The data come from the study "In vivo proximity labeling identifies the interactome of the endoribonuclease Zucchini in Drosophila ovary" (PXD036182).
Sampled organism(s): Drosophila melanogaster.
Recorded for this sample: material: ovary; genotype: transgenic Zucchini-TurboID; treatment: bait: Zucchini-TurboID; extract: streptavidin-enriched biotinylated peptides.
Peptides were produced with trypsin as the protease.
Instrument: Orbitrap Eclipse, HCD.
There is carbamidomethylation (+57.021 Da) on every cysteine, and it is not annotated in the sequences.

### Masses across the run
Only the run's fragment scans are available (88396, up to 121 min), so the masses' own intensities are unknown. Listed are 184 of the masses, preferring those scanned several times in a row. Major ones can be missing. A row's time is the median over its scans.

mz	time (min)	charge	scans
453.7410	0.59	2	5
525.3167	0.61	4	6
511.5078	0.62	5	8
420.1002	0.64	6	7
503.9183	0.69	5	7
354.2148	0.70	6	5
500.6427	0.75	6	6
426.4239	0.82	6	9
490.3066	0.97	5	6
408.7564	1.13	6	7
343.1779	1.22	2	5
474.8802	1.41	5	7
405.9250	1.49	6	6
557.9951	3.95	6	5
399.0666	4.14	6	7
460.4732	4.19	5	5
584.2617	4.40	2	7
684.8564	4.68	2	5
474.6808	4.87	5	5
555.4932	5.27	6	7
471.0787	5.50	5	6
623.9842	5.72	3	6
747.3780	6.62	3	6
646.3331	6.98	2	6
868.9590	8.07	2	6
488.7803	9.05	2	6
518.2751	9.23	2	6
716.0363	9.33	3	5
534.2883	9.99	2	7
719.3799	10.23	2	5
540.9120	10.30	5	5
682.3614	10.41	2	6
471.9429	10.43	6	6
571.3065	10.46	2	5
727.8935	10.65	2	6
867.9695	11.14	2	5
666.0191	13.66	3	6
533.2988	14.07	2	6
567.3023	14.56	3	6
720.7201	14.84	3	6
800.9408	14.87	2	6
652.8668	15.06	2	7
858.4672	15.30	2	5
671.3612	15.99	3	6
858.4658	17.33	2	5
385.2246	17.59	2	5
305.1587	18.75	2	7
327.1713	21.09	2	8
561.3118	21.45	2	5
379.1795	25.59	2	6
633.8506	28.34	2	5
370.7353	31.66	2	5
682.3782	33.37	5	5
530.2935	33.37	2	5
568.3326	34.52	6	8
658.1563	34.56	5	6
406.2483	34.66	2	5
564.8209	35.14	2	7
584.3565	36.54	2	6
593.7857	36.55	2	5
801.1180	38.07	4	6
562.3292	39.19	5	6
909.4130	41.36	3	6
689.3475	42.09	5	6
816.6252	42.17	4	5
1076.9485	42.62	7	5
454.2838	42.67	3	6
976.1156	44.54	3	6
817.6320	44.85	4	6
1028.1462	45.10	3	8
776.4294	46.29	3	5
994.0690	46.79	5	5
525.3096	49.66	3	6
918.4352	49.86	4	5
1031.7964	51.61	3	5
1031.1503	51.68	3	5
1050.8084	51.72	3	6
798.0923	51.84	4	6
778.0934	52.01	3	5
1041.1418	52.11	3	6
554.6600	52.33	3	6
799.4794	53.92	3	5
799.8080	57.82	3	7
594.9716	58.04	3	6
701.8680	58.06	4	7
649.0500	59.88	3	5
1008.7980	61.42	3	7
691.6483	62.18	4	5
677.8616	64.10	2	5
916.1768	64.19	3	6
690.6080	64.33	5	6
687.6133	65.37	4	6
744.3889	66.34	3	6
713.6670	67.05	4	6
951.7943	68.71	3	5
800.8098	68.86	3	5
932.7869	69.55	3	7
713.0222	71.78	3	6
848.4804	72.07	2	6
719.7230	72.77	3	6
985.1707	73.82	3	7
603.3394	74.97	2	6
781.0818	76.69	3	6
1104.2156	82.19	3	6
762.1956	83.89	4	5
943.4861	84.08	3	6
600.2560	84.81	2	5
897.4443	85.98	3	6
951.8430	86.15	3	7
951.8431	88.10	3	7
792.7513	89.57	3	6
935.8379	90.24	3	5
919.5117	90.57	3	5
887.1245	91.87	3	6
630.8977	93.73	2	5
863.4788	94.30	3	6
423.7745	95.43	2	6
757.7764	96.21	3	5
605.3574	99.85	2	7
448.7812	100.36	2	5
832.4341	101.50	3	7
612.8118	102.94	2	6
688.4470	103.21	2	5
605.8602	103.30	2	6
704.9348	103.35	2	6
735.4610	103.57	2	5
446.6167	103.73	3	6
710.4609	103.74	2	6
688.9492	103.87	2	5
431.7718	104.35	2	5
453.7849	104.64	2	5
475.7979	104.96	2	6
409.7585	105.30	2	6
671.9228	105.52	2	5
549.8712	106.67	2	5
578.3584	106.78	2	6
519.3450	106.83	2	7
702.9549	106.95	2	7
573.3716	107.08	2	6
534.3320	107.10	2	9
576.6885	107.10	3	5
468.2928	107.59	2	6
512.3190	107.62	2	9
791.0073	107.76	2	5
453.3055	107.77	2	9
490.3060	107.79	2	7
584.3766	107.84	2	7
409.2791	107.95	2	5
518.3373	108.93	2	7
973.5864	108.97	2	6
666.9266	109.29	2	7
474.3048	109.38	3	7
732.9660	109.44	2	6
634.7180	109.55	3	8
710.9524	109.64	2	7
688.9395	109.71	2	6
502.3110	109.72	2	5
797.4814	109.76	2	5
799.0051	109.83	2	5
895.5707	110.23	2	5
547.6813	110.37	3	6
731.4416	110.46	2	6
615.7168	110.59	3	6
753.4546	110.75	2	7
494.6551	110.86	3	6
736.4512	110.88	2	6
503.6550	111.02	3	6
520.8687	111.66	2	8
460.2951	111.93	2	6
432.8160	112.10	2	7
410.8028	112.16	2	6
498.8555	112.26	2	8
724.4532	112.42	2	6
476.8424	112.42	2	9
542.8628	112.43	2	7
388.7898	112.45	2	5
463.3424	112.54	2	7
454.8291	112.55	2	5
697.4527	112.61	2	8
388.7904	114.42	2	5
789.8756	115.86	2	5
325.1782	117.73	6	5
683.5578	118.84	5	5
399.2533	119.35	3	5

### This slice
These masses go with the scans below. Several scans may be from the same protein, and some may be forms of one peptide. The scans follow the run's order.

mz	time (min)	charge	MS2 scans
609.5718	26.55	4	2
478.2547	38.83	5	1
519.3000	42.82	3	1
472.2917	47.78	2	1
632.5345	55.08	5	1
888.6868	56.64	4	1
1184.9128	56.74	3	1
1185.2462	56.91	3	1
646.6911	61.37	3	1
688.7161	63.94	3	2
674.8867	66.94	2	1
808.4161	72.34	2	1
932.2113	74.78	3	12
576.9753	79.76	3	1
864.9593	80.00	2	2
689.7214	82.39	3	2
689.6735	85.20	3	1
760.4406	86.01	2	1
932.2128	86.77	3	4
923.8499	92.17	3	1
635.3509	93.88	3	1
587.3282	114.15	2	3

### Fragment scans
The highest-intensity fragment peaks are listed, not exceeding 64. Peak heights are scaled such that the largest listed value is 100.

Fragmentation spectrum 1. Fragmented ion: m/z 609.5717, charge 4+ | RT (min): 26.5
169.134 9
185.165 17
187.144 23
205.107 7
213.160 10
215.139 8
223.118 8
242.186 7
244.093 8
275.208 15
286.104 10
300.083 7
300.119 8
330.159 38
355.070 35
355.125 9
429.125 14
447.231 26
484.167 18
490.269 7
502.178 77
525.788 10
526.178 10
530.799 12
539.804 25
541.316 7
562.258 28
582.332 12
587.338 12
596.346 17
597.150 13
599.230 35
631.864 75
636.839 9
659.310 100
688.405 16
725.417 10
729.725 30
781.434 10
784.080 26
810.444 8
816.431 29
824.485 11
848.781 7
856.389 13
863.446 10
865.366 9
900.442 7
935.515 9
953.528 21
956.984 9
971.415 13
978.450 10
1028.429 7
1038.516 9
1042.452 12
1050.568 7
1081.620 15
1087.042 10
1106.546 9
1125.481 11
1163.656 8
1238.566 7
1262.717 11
What it could be: {"VLADHARTITIALADGGTPDNTGR": "90%"}
From: Alanine--tRNA ligase, cytoplasmic (AlaRS, Q9VLM8)
Peaks accounted for:
447.231,y4
562.258,y5
659.310,y6
330.159,y6²⁺
213.160,b2
539.804,b10²⁺
596.346,b11²⁺
1262.717,b12
631.864,b12²⁺
688.405,b13²⁺
781.434,b15²⁺
856.389,y9-H2O
971.415,y10-H2O
1042.452,y11-H2O
530.799,b10-H2O²⁺
587.338,b11-H2O²⁺
185.165,a2
187.144,internal TI-CO
215.139,internal TI
244.093,internal ADG

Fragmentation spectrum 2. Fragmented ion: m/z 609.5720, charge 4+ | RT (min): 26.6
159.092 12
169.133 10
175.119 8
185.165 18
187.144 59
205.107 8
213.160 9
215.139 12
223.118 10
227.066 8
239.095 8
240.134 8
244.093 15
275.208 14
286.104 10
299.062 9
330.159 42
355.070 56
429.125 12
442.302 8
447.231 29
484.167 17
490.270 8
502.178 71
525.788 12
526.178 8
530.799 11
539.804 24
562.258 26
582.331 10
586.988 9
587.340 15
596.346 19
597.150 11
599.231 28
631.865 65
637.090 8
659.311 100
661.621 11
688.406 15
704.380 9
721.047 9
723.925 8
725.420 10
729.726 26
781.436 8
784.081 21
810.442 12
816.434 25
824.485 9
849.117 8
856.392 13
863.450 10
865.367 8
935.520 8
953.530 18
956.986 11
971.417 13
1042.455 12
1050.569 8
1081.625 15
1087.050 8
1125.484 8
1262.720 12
The same precursor as scan 1 and at about the same time. The peaks in common include scan 1's b12, b12²⁺, b13²⁺, b15²⁺, y4, y5, y6 and y6²⁺.
What it could be: {"VLADHARTITIALADGGTPDNTGR": "90%"}
From: Alanine--tRNA ligase, cytoplasmic (AlaRS, Q9VLM8)
Peaks accounted for:
175.119,y1
447.231,y4
562.258,y5
659.311,y6
330.159,y6²⁺
213.160,b2
539.804,b10²⁺
596.346,b11²⁺
1262.720,b12
631.865,b12²⁺
688.406,b13²⁺
723.925,b14²⁺
781.436,b15²⁺
856.392,y9-H2O
971.417,y10-H2O
1042.455,y11-H2O
530.799,b10-H2O²⁺
587.340,b11-H2O²⁺
185.165,a2
244.093,internal ADG

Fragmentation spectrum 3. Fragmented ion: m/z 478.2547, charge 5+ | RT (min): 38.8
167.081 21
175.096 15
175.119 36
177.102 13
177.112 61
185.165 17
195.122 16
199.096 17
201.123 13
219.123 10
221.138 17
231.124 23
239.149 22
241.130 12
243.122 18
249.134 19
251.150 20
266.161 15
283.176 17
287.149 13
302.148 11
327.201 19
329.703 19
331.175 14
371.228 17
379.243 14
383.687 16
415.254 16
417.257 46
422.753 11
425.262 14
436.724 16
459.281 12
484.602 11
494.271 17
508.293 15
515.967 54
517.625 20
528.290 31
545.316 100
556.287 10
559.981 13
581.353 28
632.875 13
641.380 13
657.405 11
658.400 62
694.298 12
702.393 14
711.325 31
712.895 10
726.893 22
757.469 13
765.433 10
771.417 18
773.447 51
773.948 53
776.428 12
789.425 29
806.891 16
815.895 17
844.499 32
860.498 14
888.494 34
What it could be: {"KHIDCGMGFERLVSVIQNKR": "99%"}
From: Alanine--tRNA ligase, cytoplasmic (AlaRS, Q9VLM8)
Peaks accounted for:
175.119,y1
417.257,y3
545.316,y4
658.400,y5
329.703,y5²⁺
757.469,y6
844.499,y7
422.753,y7²⁺
773.447,y13²⁺
515.967,y13³⁺
266.161,b2
379.243,b3
494.271,b4
711.325,b6
815.895,b14²⁺
528.290,y4-NH3
249.134,b2-NH3
694.298,b6-NH3
806.891,b14-H2O²⁺
251.150,internal HI
773.948,y13²⁺+i

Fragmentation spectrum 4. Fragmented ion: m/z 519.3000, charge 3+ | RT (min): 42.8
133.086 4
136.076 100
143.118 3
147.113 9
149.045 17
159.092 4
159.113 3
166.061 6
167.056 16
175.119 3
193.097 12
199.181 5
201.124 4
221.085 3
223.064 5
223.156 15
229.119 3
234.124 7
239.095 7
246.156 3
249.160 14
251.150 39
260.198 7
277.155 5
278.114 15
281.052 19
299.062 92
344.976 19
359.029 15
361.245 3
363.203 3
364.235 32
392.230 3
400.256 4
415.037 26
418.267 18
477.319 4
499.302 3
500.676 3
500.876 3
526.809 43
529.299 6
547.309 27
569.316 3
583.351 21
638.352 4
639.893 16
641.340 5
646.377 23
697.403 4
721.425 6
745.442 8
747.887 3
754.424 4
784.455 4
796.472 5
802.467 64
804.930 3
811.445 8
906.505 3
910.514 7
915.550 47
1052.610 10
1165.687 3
What it could be: {"GGYILHIGVVEGTLK": "99%"}
From: Alanine--tRNA ligase, cytoplasmic (AlaRS, Q9VLM8)
Peaks accounted for:
147.113,y1
260.198,y2
361.245,y3
418.267,y4
547.309,y5
646.377,y6
745.442,y7
802.467,y8
915.550,y9
1052.610,y10
526.809,y10²⁺
1165.687,y11
583.351,y11²⁺
639.893,y12²⁺
721.425,y13²⁺
278.114,b3
641.340,b6
754.424,b7
811.445,b8
910.514,b9
400.256,y4-H2O
201.124,y4-NH3²⁺
529.299,y5-H2O
784.455,y8-H2O
223.156,internal LH-CO
229.119,internal VE
249.160,internal YI-CO
251.150,internal LH
277.155,internal YI
364.235,internal ILH
477.319,internal ILHI
136.076,immonium Y

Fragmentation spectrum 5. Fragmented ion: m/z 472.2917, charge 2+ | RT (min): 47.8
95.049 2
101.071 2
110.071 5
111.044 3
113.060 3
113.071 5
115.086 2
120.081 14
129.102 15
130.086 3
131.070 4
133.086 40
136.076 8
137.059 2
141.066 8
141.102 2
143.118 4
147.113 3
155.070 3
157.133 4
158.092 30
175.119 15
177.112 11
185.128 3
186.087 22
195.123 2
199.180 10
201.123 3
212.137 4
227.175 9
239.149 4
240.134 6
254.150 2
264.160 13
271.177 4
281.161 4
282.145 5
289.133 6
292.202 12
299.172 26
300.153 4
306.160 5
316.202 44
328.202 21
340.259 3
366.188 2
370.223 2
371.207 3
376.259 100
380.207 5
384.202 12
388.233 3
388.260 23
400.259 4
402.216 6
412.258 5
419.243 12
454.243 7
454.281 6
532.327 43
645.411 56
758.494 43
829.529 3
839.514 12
What it could be: {"NALIILMR": "99%"}
From: THO complex subunit 2 (tho2, E2QCS8)
Peaks accounted for:
175.119,y1
306.160,y2
419.243,y3
532.327,y4
645.411,y5
758.494,y6
829.529,y7
186.087,b2
299.172,b3
412.258,b4
289.133,y2-NH3
402.216,y3-NH3
281.161,b3-H2O
282.145,b3-NH3
158.092,a2
271.177,a3
340.259,internal LII

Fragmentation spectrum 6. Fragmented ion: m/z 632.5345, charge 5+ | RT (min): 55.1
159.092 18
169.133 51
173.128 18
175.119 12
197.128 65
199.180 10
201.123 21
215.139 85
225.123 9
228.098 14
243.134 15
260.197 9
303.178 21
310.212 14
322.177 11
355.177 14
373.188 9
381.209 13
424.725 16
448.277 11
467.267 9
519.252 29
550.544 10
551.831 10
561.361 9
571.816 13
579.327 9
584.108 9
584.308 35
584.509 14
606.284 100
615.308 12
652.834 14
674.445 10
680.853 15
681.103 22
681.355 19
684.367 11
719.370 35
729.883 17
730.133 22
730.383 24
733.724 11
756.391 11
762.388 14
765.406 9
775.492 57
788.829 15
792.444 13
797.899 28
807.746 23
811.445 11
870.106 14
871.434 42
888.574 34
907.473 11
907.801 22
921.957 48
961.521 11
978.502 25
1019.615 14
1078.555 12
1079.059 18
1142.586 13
What it could be: {"ELPVLWHQSLLTFAQRYKNDISSEQR": "99%"}
From: Bystin (bys, P51406)
Peaks accounted for:
175.119,y1
303.178,y2
519.252,y4
606.284,y5
719.370,y6
762.388,y12²⁺
797.899,y13²⁺
871.434,y14²⁺
921.957,y15²⁺
978.502,y16²⁺
1078.555,y18²⁺
1142.586,y19²⁺
807.746,y20³⁺
907.473,y22³⁺
584.108,y24⁵⁺
243.134,b2
225.123,b2-H2O
322.177,b3-H2O
215.139,a2
169.133,internal PV-CO
173.128,internal SL-CO
197.128,internal PV
201.123,internal SL
310.212,internal LPV
159.092,immonium W
907.801,y22³⁺+i
1079.059,y18²⁺+i

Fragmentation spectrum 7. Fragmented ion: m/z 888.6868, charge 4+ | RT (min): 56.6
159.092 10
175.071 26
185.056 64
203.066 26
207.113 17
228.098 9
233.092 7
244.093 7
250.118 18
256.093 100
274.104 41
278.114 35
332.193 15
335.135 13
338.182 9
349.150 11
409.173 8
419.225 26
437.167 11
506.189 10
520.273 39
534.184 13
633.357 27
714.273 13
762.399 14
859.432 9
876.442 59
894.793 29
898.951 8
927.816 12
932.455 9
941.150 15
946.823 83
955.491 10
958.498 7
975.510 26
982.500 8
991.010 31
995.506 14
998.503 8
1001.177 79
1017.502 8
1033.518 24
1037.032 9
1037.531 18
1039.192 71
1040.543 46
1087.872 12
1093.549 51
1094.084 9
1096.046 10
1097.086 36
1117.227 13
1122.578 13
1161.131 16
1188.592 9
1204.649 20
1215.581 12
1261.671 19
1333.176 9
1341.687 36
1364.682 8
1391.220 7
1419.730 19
What it could be: {"DSAYNYGVCNSKIVALRFENQFVNEITSGQK": "99%"}
From: Alanine--tRNA ligase, cytoplasmic (AlaRS, Q9VLM8)
Peaks accounted for:
332.193,y3
419.225,y4
520.273,y5
633.357,y6
762.399,y7
876.442,y8
975.510,y9
1122.578,y10
1364.682,y12
898.951,y15²⁺
955.491,y16²⁺
991.010,y17²⁺
1040.543,y18²⁺
1097.086,y19²⁺
1161.131,y20²⁺
1204.649,y21²⁺
1261.671,y22²⁺
1341.687,y23²⁺
894.793,y23³⁺
1391.220,y24²⁺
927.816,y24³⁺
1419.730,y25²⁺
946.823,y25³⁺
1001.177,y26³⁺
1039.192,y27³⁺
1093.549,y28³⁺
1117.227,y29³⁺
203.066,b2
274.104,b3
437.167,b4
714.273,b6
1215.581,b21²⁺
982.500,y17-NH3²⁺
1333.176,y23-NH3²⁺
185.056,b2-H2O
256.093,b3-H2O
534.184,b5-NH3
175.071,a2
409.173,a4
244.093,internal EN
250.118,internal YN-CO
278.114,internal YN
335.135,internal NYG
349.150,internal AYN

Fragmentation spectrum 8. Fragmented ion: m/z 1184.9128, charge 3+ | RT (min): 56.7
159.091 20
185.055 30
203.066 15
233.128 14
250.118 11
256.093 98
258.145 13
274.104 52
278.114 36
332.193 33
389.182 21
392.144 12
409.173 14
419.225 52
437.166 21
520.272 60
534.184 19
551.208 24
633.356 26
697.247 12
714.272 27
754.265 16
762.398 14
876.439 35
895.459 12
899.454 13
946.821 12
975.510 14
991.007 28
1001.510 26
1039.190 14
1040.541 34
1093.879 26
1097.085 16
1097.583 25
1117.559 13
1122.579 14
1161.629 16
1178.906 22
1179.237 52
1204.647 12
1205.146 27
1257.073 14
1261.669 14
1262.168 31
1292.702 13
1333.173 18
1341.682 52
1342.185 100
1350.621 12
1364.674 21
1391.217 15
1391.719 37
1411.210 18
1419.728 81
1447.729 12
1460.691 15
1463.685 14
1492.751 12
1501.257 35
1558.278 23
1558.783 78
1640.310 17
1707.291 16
What it could be: {"DSAYNYGVCNSKIVALRFENQFVNEITSGQK via the M+1 peak": "99%"}
From: Alanine--tRNA ligase, cytoplasmic (AlaRS, Q9VLM8)
Peaks accounted for:
332.193,y3
419.225,y4
520.272,y5
633.356,y6
762.398,y7
876.439,y8
975.510,y9
1122.579,y10
1364.674,y12
991.007,y17²⁺
1040.541,y18²⁺
1097.085,y19²⁺
1204.647,y21²⁺
1261.669,y22²⁺
1341.682,y23²⁺
1391.217,y24²⁺
1419.728,y25²⁺
1501.257,y26²⁺
1558.278,y27²⁺
203.066,b2
274.104,b3
437.166,b4
551.208,b5
714.272,b6
258.145,y2-NH3
1333.173,y23-NH3²⁺
1411.210,y25-NH3²⁺
1492.751,y26-NH3²⁺
185.055,b2-H2O
256.093,b3-H2O
534.184,b5-NH3
697.247,b6-NH3
754.265,b7-NH3
409.173,a4
1178.906,precursor-NH3³⁺
250.118,internal YN-CO
278.114,internal YN
1097.583,y19²⁺+i
1179.237,precursor-NH3³⁺+i
1205.146,y21²⁺+i
1262.168,y22²⁺+i
1342.185,y23²⁺+i
1391.719,y24²⁺+i
1558.783,y27²⁺+i

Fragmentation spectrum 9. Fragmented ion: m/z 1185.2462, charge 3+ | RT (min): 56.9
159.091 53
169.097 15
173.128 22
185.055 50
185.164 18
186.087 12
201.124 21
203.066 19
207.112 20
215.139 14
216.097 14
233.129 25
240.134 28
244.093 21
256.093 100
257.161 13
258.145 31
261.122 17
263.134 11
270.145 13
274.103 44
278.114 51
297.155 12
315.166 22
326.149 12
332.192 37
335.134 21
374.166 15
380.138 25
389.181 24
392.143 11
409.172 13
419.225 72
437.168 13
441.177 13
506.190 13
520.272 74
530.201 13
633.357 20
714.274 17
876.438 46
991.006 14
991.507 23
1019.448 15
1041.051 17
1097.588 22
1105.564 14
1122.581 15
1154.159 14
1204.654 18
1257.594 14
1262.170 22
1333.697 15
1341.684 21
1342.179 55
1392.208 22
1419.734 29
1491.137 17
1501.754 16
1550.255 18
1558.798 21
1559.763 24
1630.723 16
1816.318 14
What it could be: {"DSAYNYGVCN[Deamidated]SKIVALRFENQFVNEITSGQK via the M+1 peak": "40%", "DSAYNYGVCNSKIVALRFEN[Deamidated]QFVNEITSGQK via the M+1 peak": "25%", "DSAYNYGVCNSKIVALRFENQFVNEITSGQK via the M+2 peak": "15%", "DSAYNYGVCNSKIVALRFENQ[Deamidated]FVNEITSGQK via the M+1 peak": "10%"}
From: Alanine--tRNA ligase, cytoplasmic (AlaRS, Q9VLM8)
Peaks accounted for, taking the likeliest candidate:
332.192,y3
419.225,y4
520.272,y5
633.357,y6
876.438,y8
1122.581,y10
991.006,y17²⁺
1204.654,y21²⁺
1262.170,y22²⁺
1342.179,y23²⁺
1501.754,y26²⁺
203.066,b2
274.103,b3
437.168,b4
714.274,b6
257.161,y2-H2O
258.145,y2-NH3
315.166,y3-NH3
1105.564,y10-NH3
1550.255,y27-NH3²⁺
185.055,b2-H2O
256.093,b3-H2O
409.172,a4
186.087,internal GQ
215.139,internal IT
216.097,internal EN-CO
244.093,internal EN
278.114,internal YN
335.134,internal NYG
374.166,internal TSGQ
441.177,internal YNY
991.507,y17²⁺+i

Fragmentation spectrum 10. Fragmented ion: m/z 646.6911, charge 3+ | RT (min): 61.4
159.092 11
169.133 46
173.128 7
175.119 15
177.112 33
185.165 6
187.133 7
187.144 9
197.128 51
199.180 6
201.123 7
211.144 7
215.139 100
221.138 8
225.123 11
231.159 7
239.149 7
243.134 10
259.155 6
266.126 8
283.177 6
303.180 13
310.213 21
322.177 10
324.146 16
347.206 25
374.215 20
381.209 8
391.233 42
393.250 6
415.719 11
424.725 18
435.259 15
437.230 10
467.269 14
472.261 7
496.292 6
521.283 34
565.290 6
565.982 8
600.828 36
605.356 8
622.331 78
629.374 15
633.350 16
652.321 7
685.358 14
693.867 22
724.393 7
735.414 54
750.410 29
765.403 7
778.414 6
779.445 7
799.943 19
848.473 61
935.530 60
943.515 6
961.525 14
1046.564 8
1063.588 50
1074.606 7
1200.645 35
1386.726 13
Compared with scan 6, the neutral mass is about 1220.58 Da lighter. The peaks in common include scan 6's b2, y1 and y2.
What it could be: {"ELPVLWHQSLLTFAQR": "99%"}
From: Bystin (bys, P51406)
Peaks accounted for:
175.119,y1
303.180,y2
374.215,y3
521.283,y4
622.331,y5
735.414,y6
935.530,y8
1063.588,y9
1200.645,y10
600.828,y10²⁺
1386.726,y11
693.867,y11²⁺
750.410,y12²⁺
799.943,y13²⁺
848.473,y14²⁺
565.982,y14³⁺
243.134,b2
1046.564,y9-NH3
685.358,y11-NH3²⁺
225.123,b2-H2O
322.177,b3-H2O
215.139,a2
169.133,internal PV-CO
173.128,internal SL-CO
197.128,internal PV
201.123,internal SL
211.144,internal LP
266.126,internal HQ
310.213,internal LPV
324.146,internal WH
437.230,internal LWH
496.292,internal PVLW
565.290,internal LWHQ
633.350,internal PVLWH
159.092,immonium W

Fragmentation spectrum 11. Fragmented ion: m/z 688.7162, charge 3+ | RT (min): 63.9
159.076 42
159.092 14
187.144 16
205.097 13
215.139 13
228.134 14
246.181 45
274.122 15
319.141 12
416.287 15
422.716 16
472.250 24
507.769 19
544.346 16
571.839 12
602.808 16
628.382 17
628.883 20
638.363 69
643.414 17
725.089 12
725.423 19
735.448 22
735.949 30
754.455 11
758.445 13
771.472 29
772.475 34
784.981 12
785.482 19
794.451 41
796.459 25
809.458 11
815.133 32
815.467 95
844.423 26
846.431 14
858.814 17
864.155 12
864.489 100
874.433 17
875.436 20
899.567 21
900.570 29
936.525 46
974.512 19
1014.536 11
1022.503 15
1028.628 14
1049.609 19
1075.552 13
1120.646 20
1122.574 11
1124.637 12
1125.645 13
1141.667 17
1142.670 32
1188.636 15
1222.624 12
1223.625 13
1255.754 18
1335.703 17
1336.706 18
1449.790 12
What it could be: {"ICTDVLAAVALAAGVPHSGLK via the M+1 peak": "90%"}
Peaks accounted for:
638.363,y6
794.451,y8
936.525,y10
1049.609,y11
1120.646,y12
274.122,b2
844.423,b8
1014.536,b10
Probable co-eluting peptide: SAFGNVNRWFVTILNQKQVQAVVK/4 at m/z 687.38, with b2 159.076, y2 246.181, y4 416.287, y5 544.346, y6 643.414, y7 771.472, y8 899.567, y10 1141.667

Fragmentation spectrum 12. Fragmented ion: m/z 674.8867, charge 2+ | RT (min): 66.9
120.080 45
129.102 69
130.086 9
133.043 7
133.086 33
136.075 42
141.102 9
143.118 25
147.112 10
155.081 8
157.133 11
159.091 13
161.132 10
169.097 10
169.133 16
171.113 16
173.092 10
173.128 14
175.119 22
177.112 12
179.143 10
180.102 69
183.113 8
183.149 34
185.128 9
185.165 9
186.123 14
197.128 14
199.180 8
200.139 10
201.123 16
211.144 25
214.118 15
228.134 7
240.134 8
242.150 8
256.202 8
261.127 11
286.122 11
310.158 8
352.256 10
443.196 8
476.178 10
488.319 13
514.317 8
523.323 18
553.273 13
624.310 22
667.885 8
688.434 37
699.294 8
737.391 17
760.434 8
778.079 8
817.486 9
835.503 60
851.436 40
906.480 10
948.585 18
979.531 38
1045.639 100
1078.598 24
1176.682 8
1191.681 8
What it could be: {"ATMPLFTVVLTR": "99%"}
From: Solute carrier family 35 member E1 homolog (CG14621, Q9VR50)
Peaks accounted for:
175.119,y1
488.319,y4
688.434,y6
835.503,y7
948.585,y8
1045.639,y9
523.323,y9²⁺
1176.682,y10
173.092,b2
817.486,y7-H2O
514.317,y9-H2O²⁺
155.081,b2-H2O
286.122,b3-H2O
120.080,immonium F

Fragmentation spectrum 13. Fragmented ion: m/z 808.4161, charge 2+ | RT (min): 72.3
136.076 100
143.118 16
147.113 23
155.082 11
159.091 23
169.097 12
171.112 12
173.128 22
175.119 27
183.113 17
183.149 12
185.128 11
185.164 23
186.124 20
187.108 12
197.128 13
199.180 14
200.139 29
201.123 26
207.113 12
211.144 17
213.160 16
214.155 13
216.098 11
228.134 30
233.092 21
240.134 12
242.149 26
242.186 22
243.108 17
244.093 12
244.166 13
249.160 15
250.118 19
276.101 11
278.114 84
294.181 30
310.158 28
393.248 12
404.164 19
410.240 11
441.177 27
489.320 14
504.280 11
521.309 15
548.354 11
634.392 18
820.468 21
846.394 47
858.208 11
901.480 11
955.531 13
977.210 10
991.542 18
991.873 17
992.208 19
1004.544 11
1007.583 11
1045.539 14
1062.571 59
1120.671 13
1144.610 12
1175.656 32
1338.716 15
What it could be: {"YNYINQWLQVFK": "99%"}
From: GH27120p (Pef, Q7K2L7)
Peaks accounted for:
147.113,y1
294.181,y2
393.248,y3
521.309,y4
634.392,y5
820.468,y6
1062.571,y8
1175.656,y9
1338.716,y10
278.114,b2
441.177,b3
504.280,y4-NH3
1045.539,y8-NH3
250.118,a2
136.076,immonium Y
159.091,immonium W

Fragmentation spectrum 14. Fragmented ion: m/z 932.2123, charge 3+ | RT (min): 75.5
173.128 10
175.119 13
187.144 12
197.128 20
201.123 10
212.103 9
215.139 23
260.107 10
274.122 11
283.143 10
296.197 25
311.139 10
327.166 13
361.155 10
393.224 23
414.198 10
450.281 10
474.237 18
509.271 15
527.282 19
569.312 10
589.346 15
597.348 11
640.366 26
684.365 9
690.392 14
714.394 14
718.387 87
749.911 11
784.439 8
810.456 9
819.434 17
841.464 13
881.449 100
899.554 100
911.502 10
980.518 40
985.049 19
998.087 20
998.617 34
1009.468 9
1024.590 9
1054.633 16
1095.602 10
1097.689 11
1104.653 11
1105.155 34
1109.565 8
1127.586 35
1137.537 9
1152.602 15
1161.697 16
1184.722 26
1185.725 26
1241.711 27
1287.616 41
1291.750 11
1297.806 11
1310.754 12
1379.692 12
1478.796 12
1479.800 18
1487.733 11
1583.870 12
What it could be: unassigned

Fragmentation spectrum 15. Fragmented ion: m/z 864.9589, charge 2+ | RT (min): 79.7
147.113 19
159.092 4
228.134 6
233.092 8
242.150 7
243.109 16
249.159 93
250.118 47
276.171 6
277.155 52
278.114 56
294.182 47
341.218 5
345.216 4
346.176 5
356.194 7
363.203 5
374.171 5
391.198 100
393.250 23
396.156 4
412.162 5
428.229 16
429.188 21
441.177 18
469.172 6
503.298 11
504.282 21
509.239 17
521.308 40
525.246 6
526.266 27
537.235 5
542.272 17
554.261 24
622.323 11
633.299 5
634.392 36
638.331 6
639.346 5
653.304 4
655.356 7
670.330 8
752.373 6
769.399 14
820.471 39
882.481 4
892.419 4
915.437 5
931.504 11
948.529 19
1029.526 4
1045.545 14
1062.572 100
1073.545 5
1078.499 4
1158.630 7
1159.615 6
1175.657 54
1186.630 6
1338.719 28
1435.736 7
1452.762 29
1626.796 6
Against scan 13, this peptide measures about 113.09 Da heavier. Recurring here: that scan's y2, y3, y4, y5, y6, y8, y9 and y10. Shifted by that mass: that scan's b2 to 391.198 (b3 here), b3 to 554.261 (b4 here).
What it could be: {"LYNYINQWLQVFK": "99%"}
From: GH27120p (Pef, Q7K2L7)
Peaks accounted for:
147.113,y1
294.182,y2
393.250,y3
521.308,y4
634.392,y5
820.471,y6
948.529,y7
1062.572,y8
1175.657,y9
1338.719,y10
1452.762,y11
277.155,b2
391.198,b3
554.261,b4
1435.736,b11
276.171,y2-H2O
503.298,y4-H2O
504.282,y4-NH3
931.504,y7-NH3
1045.545,y8-NH3
1158.630,y9-NH3
374.171,b3-NH3
537.235,b4-NH3
892.419,b7-NH3
1078.499,b8-NH3
249.159,a2
363.203,a3
526.266,a4
228.134,internal IN
242.150,internal LQ
243.109,internal NQ
250.118,internal YN-CO
278.114,internal YN
341.218,internal LQV
356.194,internal INQ
428.229,internal QWL
429.188,internal NQW
441.177,internal YNY
542.272,internal INQW
159.092,immonium W

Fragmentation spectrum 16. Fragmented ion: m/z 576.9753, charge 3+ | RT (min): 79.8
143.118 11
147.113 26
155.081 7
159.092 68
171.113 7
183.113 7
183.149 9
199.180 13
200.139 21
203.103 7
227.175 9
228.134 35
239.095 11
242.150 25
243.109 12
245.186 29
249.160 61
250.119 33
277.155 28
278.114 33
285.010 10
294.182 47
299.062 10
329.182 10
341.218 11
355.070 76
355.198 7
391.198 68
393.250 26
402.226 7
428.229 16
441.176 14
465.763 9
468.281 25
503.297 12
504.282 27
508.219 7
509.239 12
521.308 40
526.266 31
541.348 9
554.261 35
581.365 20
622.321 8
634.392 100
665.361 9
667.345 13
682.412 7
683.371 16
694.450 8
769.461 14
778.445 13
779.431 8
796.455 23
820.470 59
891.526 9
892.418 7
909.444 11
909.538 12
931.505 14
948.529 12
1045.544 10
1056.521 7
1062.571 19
The same neutral mass as scan 15, in a different charge state and at about the same time. The peaks in common include that scan's y1, y2, y3, y4, y5, y6, y7 and y8.
What it could be: {"LYNYINQWLQVFK": "99%"}
From: GH27120p (Pef, Q7K2L7)
Peaks accounted for:
147.113,y1
294.182,y2
393.250,y3
521.308,y4
634.392,y5
820.470,y6
948.529,y7
1062.571,y8
277.155,b2
391.198,b3
554.261,b4
667.345,b5
909.444,b7
503.297,y4-H2O
504.282,y4-NH3
402.226,y6-NH3²⁺
931.505,y7-NH3
1045.544,y8-NH3
892.418,b7-NH3
249.160,a2
526.266,a4
200.139,internal IN-CO
228.134,internal IN
242.150,internal LQ
243.109,internal NQ
250.119,internal YN-CO
278.114,internal YN
341.218,internal LQV
428.229,internal QWL
441.176,internal YNY
159.092,immonium W

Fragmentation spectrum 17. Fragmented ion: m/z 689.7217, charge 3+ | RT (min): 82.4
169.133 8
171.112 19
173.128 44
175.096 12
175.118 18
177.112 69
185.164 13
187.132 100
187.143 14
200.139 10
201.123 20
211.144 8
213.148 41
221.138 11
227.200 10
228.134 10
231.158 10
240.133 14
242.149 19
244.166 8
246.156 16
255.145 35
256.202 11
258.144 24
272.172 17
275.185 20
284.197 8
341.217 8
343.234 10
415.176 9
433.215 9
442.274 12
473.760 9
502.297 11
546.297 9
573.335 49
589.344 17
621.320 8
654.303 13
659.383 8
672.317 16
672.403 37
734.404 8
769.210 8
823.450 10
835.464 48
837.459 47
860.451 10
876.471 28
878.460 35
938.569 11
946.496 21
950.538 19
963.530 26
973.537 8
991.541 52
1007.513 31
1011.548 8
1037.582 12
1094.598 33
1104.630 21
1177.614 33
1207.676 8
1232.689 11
What it could be: {"KYSIELSGLLQYVANQLK": "99%"}
From: THO complex subunit 2 (tho2, E2QCS8)
Peaks accounted for:
502.297,y4
573.335,y5
672.403,y6
835.464,y7
963.530,y8
621.320,b5
734.404,b6
878.460,b8
991.541,b9
1104.630,b10
1232.689,b11
946.496,y8-NH3
860.451,b8-H2O
973.537,b9-H2O
240.133,internal LSG-H2O
258.144,internal LSG
284.197,internal GLL

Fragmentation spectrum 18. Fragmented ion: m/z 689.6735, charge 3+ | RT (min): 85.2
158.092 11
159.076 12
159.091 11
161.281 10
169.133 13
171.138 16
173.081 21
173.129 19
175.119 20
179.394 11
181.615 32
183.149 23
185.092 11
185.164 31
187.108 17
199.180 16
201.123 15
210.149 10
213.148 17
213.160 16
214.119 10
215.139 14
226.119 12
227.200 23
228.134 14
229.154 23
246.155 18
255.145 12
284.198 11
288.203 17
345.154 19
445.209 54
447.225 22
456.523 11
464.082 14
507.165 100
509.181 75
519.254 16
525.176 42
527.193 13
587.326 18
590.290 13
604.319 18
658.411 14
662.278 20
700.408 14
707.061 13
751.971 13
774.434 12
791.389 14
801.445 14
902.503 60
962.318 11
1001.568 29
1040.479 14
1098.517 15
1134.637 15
What it could be: {"SCDSLVMCIVTTLNQGLR": "90%"}
From: Inositol 1,4,5-trisphosphate receptor (Itpr, P29993)
Peaks accounted for:
175.119,y1
288.203,y2
587.326,y5
700.408,y6
801.445,y7
902.503,y8
1001.568,y9
662.278,b6
158.092,y1-NH3

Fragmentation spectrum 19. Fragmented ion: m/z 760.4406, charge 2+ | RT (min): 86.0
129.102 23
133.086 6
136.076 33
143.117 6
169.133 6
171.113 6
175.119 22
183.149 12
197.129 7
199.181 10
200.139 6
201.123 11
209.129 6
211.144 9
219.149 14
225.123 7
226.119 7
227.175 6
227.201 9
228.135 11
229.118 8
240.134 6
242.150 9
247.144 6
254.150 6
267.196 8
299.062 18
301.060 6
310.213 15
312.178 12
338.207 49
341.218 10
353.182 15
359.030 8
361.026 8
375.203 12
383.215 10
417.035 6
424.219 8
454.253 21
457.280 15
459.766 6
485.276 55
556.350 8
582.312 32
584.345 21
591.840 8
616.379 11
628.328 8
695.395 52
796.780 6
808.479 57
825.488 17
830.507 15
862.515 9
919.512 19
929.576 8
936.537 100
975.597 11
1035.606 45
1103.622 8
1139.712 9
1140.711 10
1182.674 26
What it could be: {"[Gln->pyro-Glu]-QLIFVQLLQAAHR": "99%"}
From: Inositol 1,4,5-trisphosphate receptor (Itpr, P29993)
Peaks accounted for:
175.119,y1
312.178,y2
383.215,y3
454.253,y4
582.312,y5
695.395,y6
808.479,y7
936.537,y8
1035.606,y9
1182.674,y10
591.840,y10²⁺
225.123,b2
338.207,b3
485.276,b4
584.345,b5
825.488,b7
919.512,y8-NH3
197.129,a2
310.213,a3
457.280,a4
556.350,a5
199.181,internal LI-CO
200.139,internal VQ-CO
219.149,internal FV-CO
227.175,internal LI
228.135,internal VQ
242.150,internal QL
247.144,internal FV
341.218,internal VQL
375.203,internal FVQ

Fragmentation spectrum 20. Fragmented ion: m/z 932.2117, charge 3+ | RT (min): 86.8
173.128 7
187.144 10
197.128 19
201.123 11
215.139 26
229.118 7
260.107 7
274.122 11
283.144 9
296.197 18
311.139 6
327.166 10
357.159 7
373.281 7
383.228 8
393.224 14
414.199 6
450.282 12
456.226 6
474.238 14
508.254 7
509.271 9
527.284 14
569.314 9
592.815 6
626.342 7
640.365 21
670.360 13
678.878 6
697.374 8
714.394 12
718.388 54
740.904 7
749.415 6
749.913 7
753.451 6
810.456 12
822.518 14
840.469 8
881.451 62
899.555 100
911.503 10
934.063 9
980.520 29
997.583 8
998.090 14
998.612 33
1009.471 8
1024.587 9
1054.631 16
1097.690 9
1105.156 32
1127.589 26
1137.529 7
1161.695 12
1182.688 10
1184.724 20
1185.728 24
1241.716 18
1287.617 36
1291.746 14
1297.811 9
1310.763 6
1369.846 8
What it could be: no confident match

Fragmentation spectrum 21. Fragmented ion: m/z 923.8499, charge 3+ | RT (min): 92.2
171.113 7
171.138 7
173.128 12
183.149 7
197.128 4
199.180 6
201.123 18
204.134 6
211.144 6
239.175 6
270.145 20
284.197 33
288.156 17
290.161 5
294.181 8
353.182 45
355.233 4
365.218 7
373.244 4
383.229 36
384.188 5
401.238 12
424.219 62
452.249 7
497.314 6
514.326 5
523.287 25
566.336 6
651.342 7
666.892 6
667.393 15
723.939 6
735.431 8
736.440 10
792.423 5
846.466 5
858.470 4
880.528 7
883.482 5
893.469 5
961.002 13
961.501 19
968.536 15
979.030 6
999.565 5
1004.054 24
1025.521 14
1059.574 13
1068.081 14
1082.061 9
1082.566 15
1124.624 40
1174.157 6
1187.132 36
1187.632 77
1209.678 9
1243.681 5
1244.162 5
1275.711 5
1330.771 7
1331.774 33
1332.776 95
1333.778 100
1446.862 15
What it could be: {"GIILPLLEGGDCTLREAIIFGSVVAR": "90%"}
From: Bystin (bys, P51406)
Peaks accounted for:
846.466,y15²⁺
961.002,y18²⁺
1025.521,y19²⁺
1082.061,y20²⁺
1187.132,y22²⁺
1243.681,y23²⁺
171.113,b2
284.197,b3
961.501,y18²⁺+i
1082.566,y20²⁺+i
1187.632,y22²⁺+i

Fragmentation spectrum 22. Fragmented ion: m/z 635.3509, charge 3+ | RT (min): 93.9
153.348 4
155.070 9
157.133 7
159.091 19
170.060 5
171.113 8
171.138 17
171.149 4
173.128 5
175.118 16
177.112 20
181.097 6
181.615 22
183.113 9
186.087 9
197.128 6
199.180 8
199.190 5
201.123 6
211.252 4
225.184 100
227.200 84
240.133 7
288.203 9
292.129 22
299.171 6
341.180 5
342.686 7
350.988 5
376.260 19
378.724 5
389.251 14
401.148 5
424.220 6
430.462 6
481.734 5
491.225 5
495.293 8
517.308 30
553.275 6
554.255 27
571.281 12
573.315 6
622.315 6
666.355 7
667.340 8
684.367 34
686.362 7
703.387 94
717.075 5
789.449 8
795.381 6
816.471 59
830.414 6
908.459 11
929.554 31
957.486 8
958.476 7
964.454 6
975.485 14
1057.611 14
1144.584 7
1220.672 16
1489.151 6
What it could be: {"QGISNAIYQLLWQTLR": "99%"}
From: THO complex subunit 2 (tho2, E2QCS8)
Peaks accounted for:
175.118,y1
288.203,y2
389.251,y3
517.308,y4
703.387,y5
816.471,y6
929.554,y7
1057.611,y8
1220.672,y9
186.087,b2
299.171,b3
571.281,b6
684.367,b7
975.485,b9
686.362,y5-NH3
553.275,b6-H2O
554.255,b6-NH3
666.355,b7-H2O
667.340,b7-NH3
957.486,b9-H2O
171.113,internal GI
173.128,internal IS-CO
183.113,internal IS-H2O
201.123,internal IS
292.129,internal YQ
159.091,immonium W

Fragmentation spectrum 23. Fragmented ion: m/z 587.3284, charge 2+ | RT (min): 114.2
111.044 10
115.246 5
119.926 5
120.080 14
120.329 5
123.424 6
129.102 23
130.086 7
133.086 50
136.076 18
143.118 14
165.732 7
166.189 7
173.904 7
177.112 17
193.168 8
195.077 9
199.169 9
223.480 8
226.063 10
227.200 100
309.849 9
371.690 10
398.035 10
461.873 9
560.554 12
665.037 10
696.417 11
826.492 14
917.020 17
What it could be: none found

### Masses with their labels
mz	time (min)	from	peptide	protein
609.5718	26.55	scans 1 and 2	VLADHARTITIALADGGTPDNTGR	AlaRS
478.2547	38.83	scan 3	KHIDCGMGFERLVSVIQNKR	AlaRS
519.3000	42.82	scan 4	GGYILHIGVVEGTLK	AlaRS
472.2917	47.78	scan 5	NALIILMR	tho2
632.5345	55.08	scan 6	ELPVLWHQSLLTFAQRYKNDISSEQR	bys
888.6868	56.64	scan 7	DSAYNYGVCNSKIVALRFENQFVNEITSGQK	AlaRS
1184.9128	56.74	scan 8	DSAYNYGVCNSKIVALRFENQFVNEITSGQK via the M+1 peak	AlaRS
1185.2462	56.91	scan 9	DSAYNYGVCN[Deamidated]SKIVALRFENQFVNEITSGQK via the M+1 peak (uncertain)	AlaRS
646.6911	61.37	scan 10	ELPVLWHQSLLTFAQR	bys
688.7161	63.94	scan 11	ICTDVLAAVALAAGVPHSGLK via the M+1 peak	-
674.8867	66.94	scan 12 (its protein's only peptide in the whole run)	ATMPLFTVVLTR	CG14621 (rests on one peptide)
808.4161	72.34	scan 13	YNYINQWLQVFK	Pef
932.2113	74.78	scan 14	unknown	-
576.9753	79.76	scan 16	LYNYINQWLQVFK	Pef
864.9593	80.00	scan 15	LYNYINQWLQVFK	Pef
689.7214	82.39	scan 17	KYSIELSGLLQYVANQLK	tho2
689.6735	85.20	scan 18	SCDSLVMCIVTTLNQGLR	Itpr
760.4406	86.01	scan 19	[Gln->pyro-Glu]-QLIFVQLLQAAHR	Itpr
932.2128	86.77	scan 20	unknown	-
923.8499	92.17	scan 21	GIILPLLEGGDCTLREAIIFGSVVAR	bys
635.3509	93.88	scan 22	QGISNAIYQLLWQTLR	tho2
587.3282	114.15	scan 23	unknown	-

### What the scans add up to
- Scans 1, 2, 3, 4, 7, 8 and 9: 4 peptides of Alanine--tRNA ligase, cytoplasmic (AlaRS, Q9VLM8). These scans cover residues 235-254, 296-319, 496-526 and 569-583 of its 966 residues.
- Scans 5, 17 and 22: 3 peptides of THO complex subunit 2 (tho2, E2QCS8). These scans cover residues 101-116, 713-730 and 1189-1196 of its 1642 residues.
- Scans 6, 10 and 21: 3 peptides of Bystin (bys, P51406). These scans cover residues 270-295 and 354-379 of its 436 residues.
- Scans 13, 15 and 16: 2 peptides of GH27120p (Pef, Q7K2L7). These scans cover residues 95-107 of its 199 residues.
- Scans 18 and 19: 2 peptides of Inositol 1,4,5-trisphosphate receptor (Itpr, P29993). These scans cover residues 1609-1621 and 2618-2635 of its 2838 residues.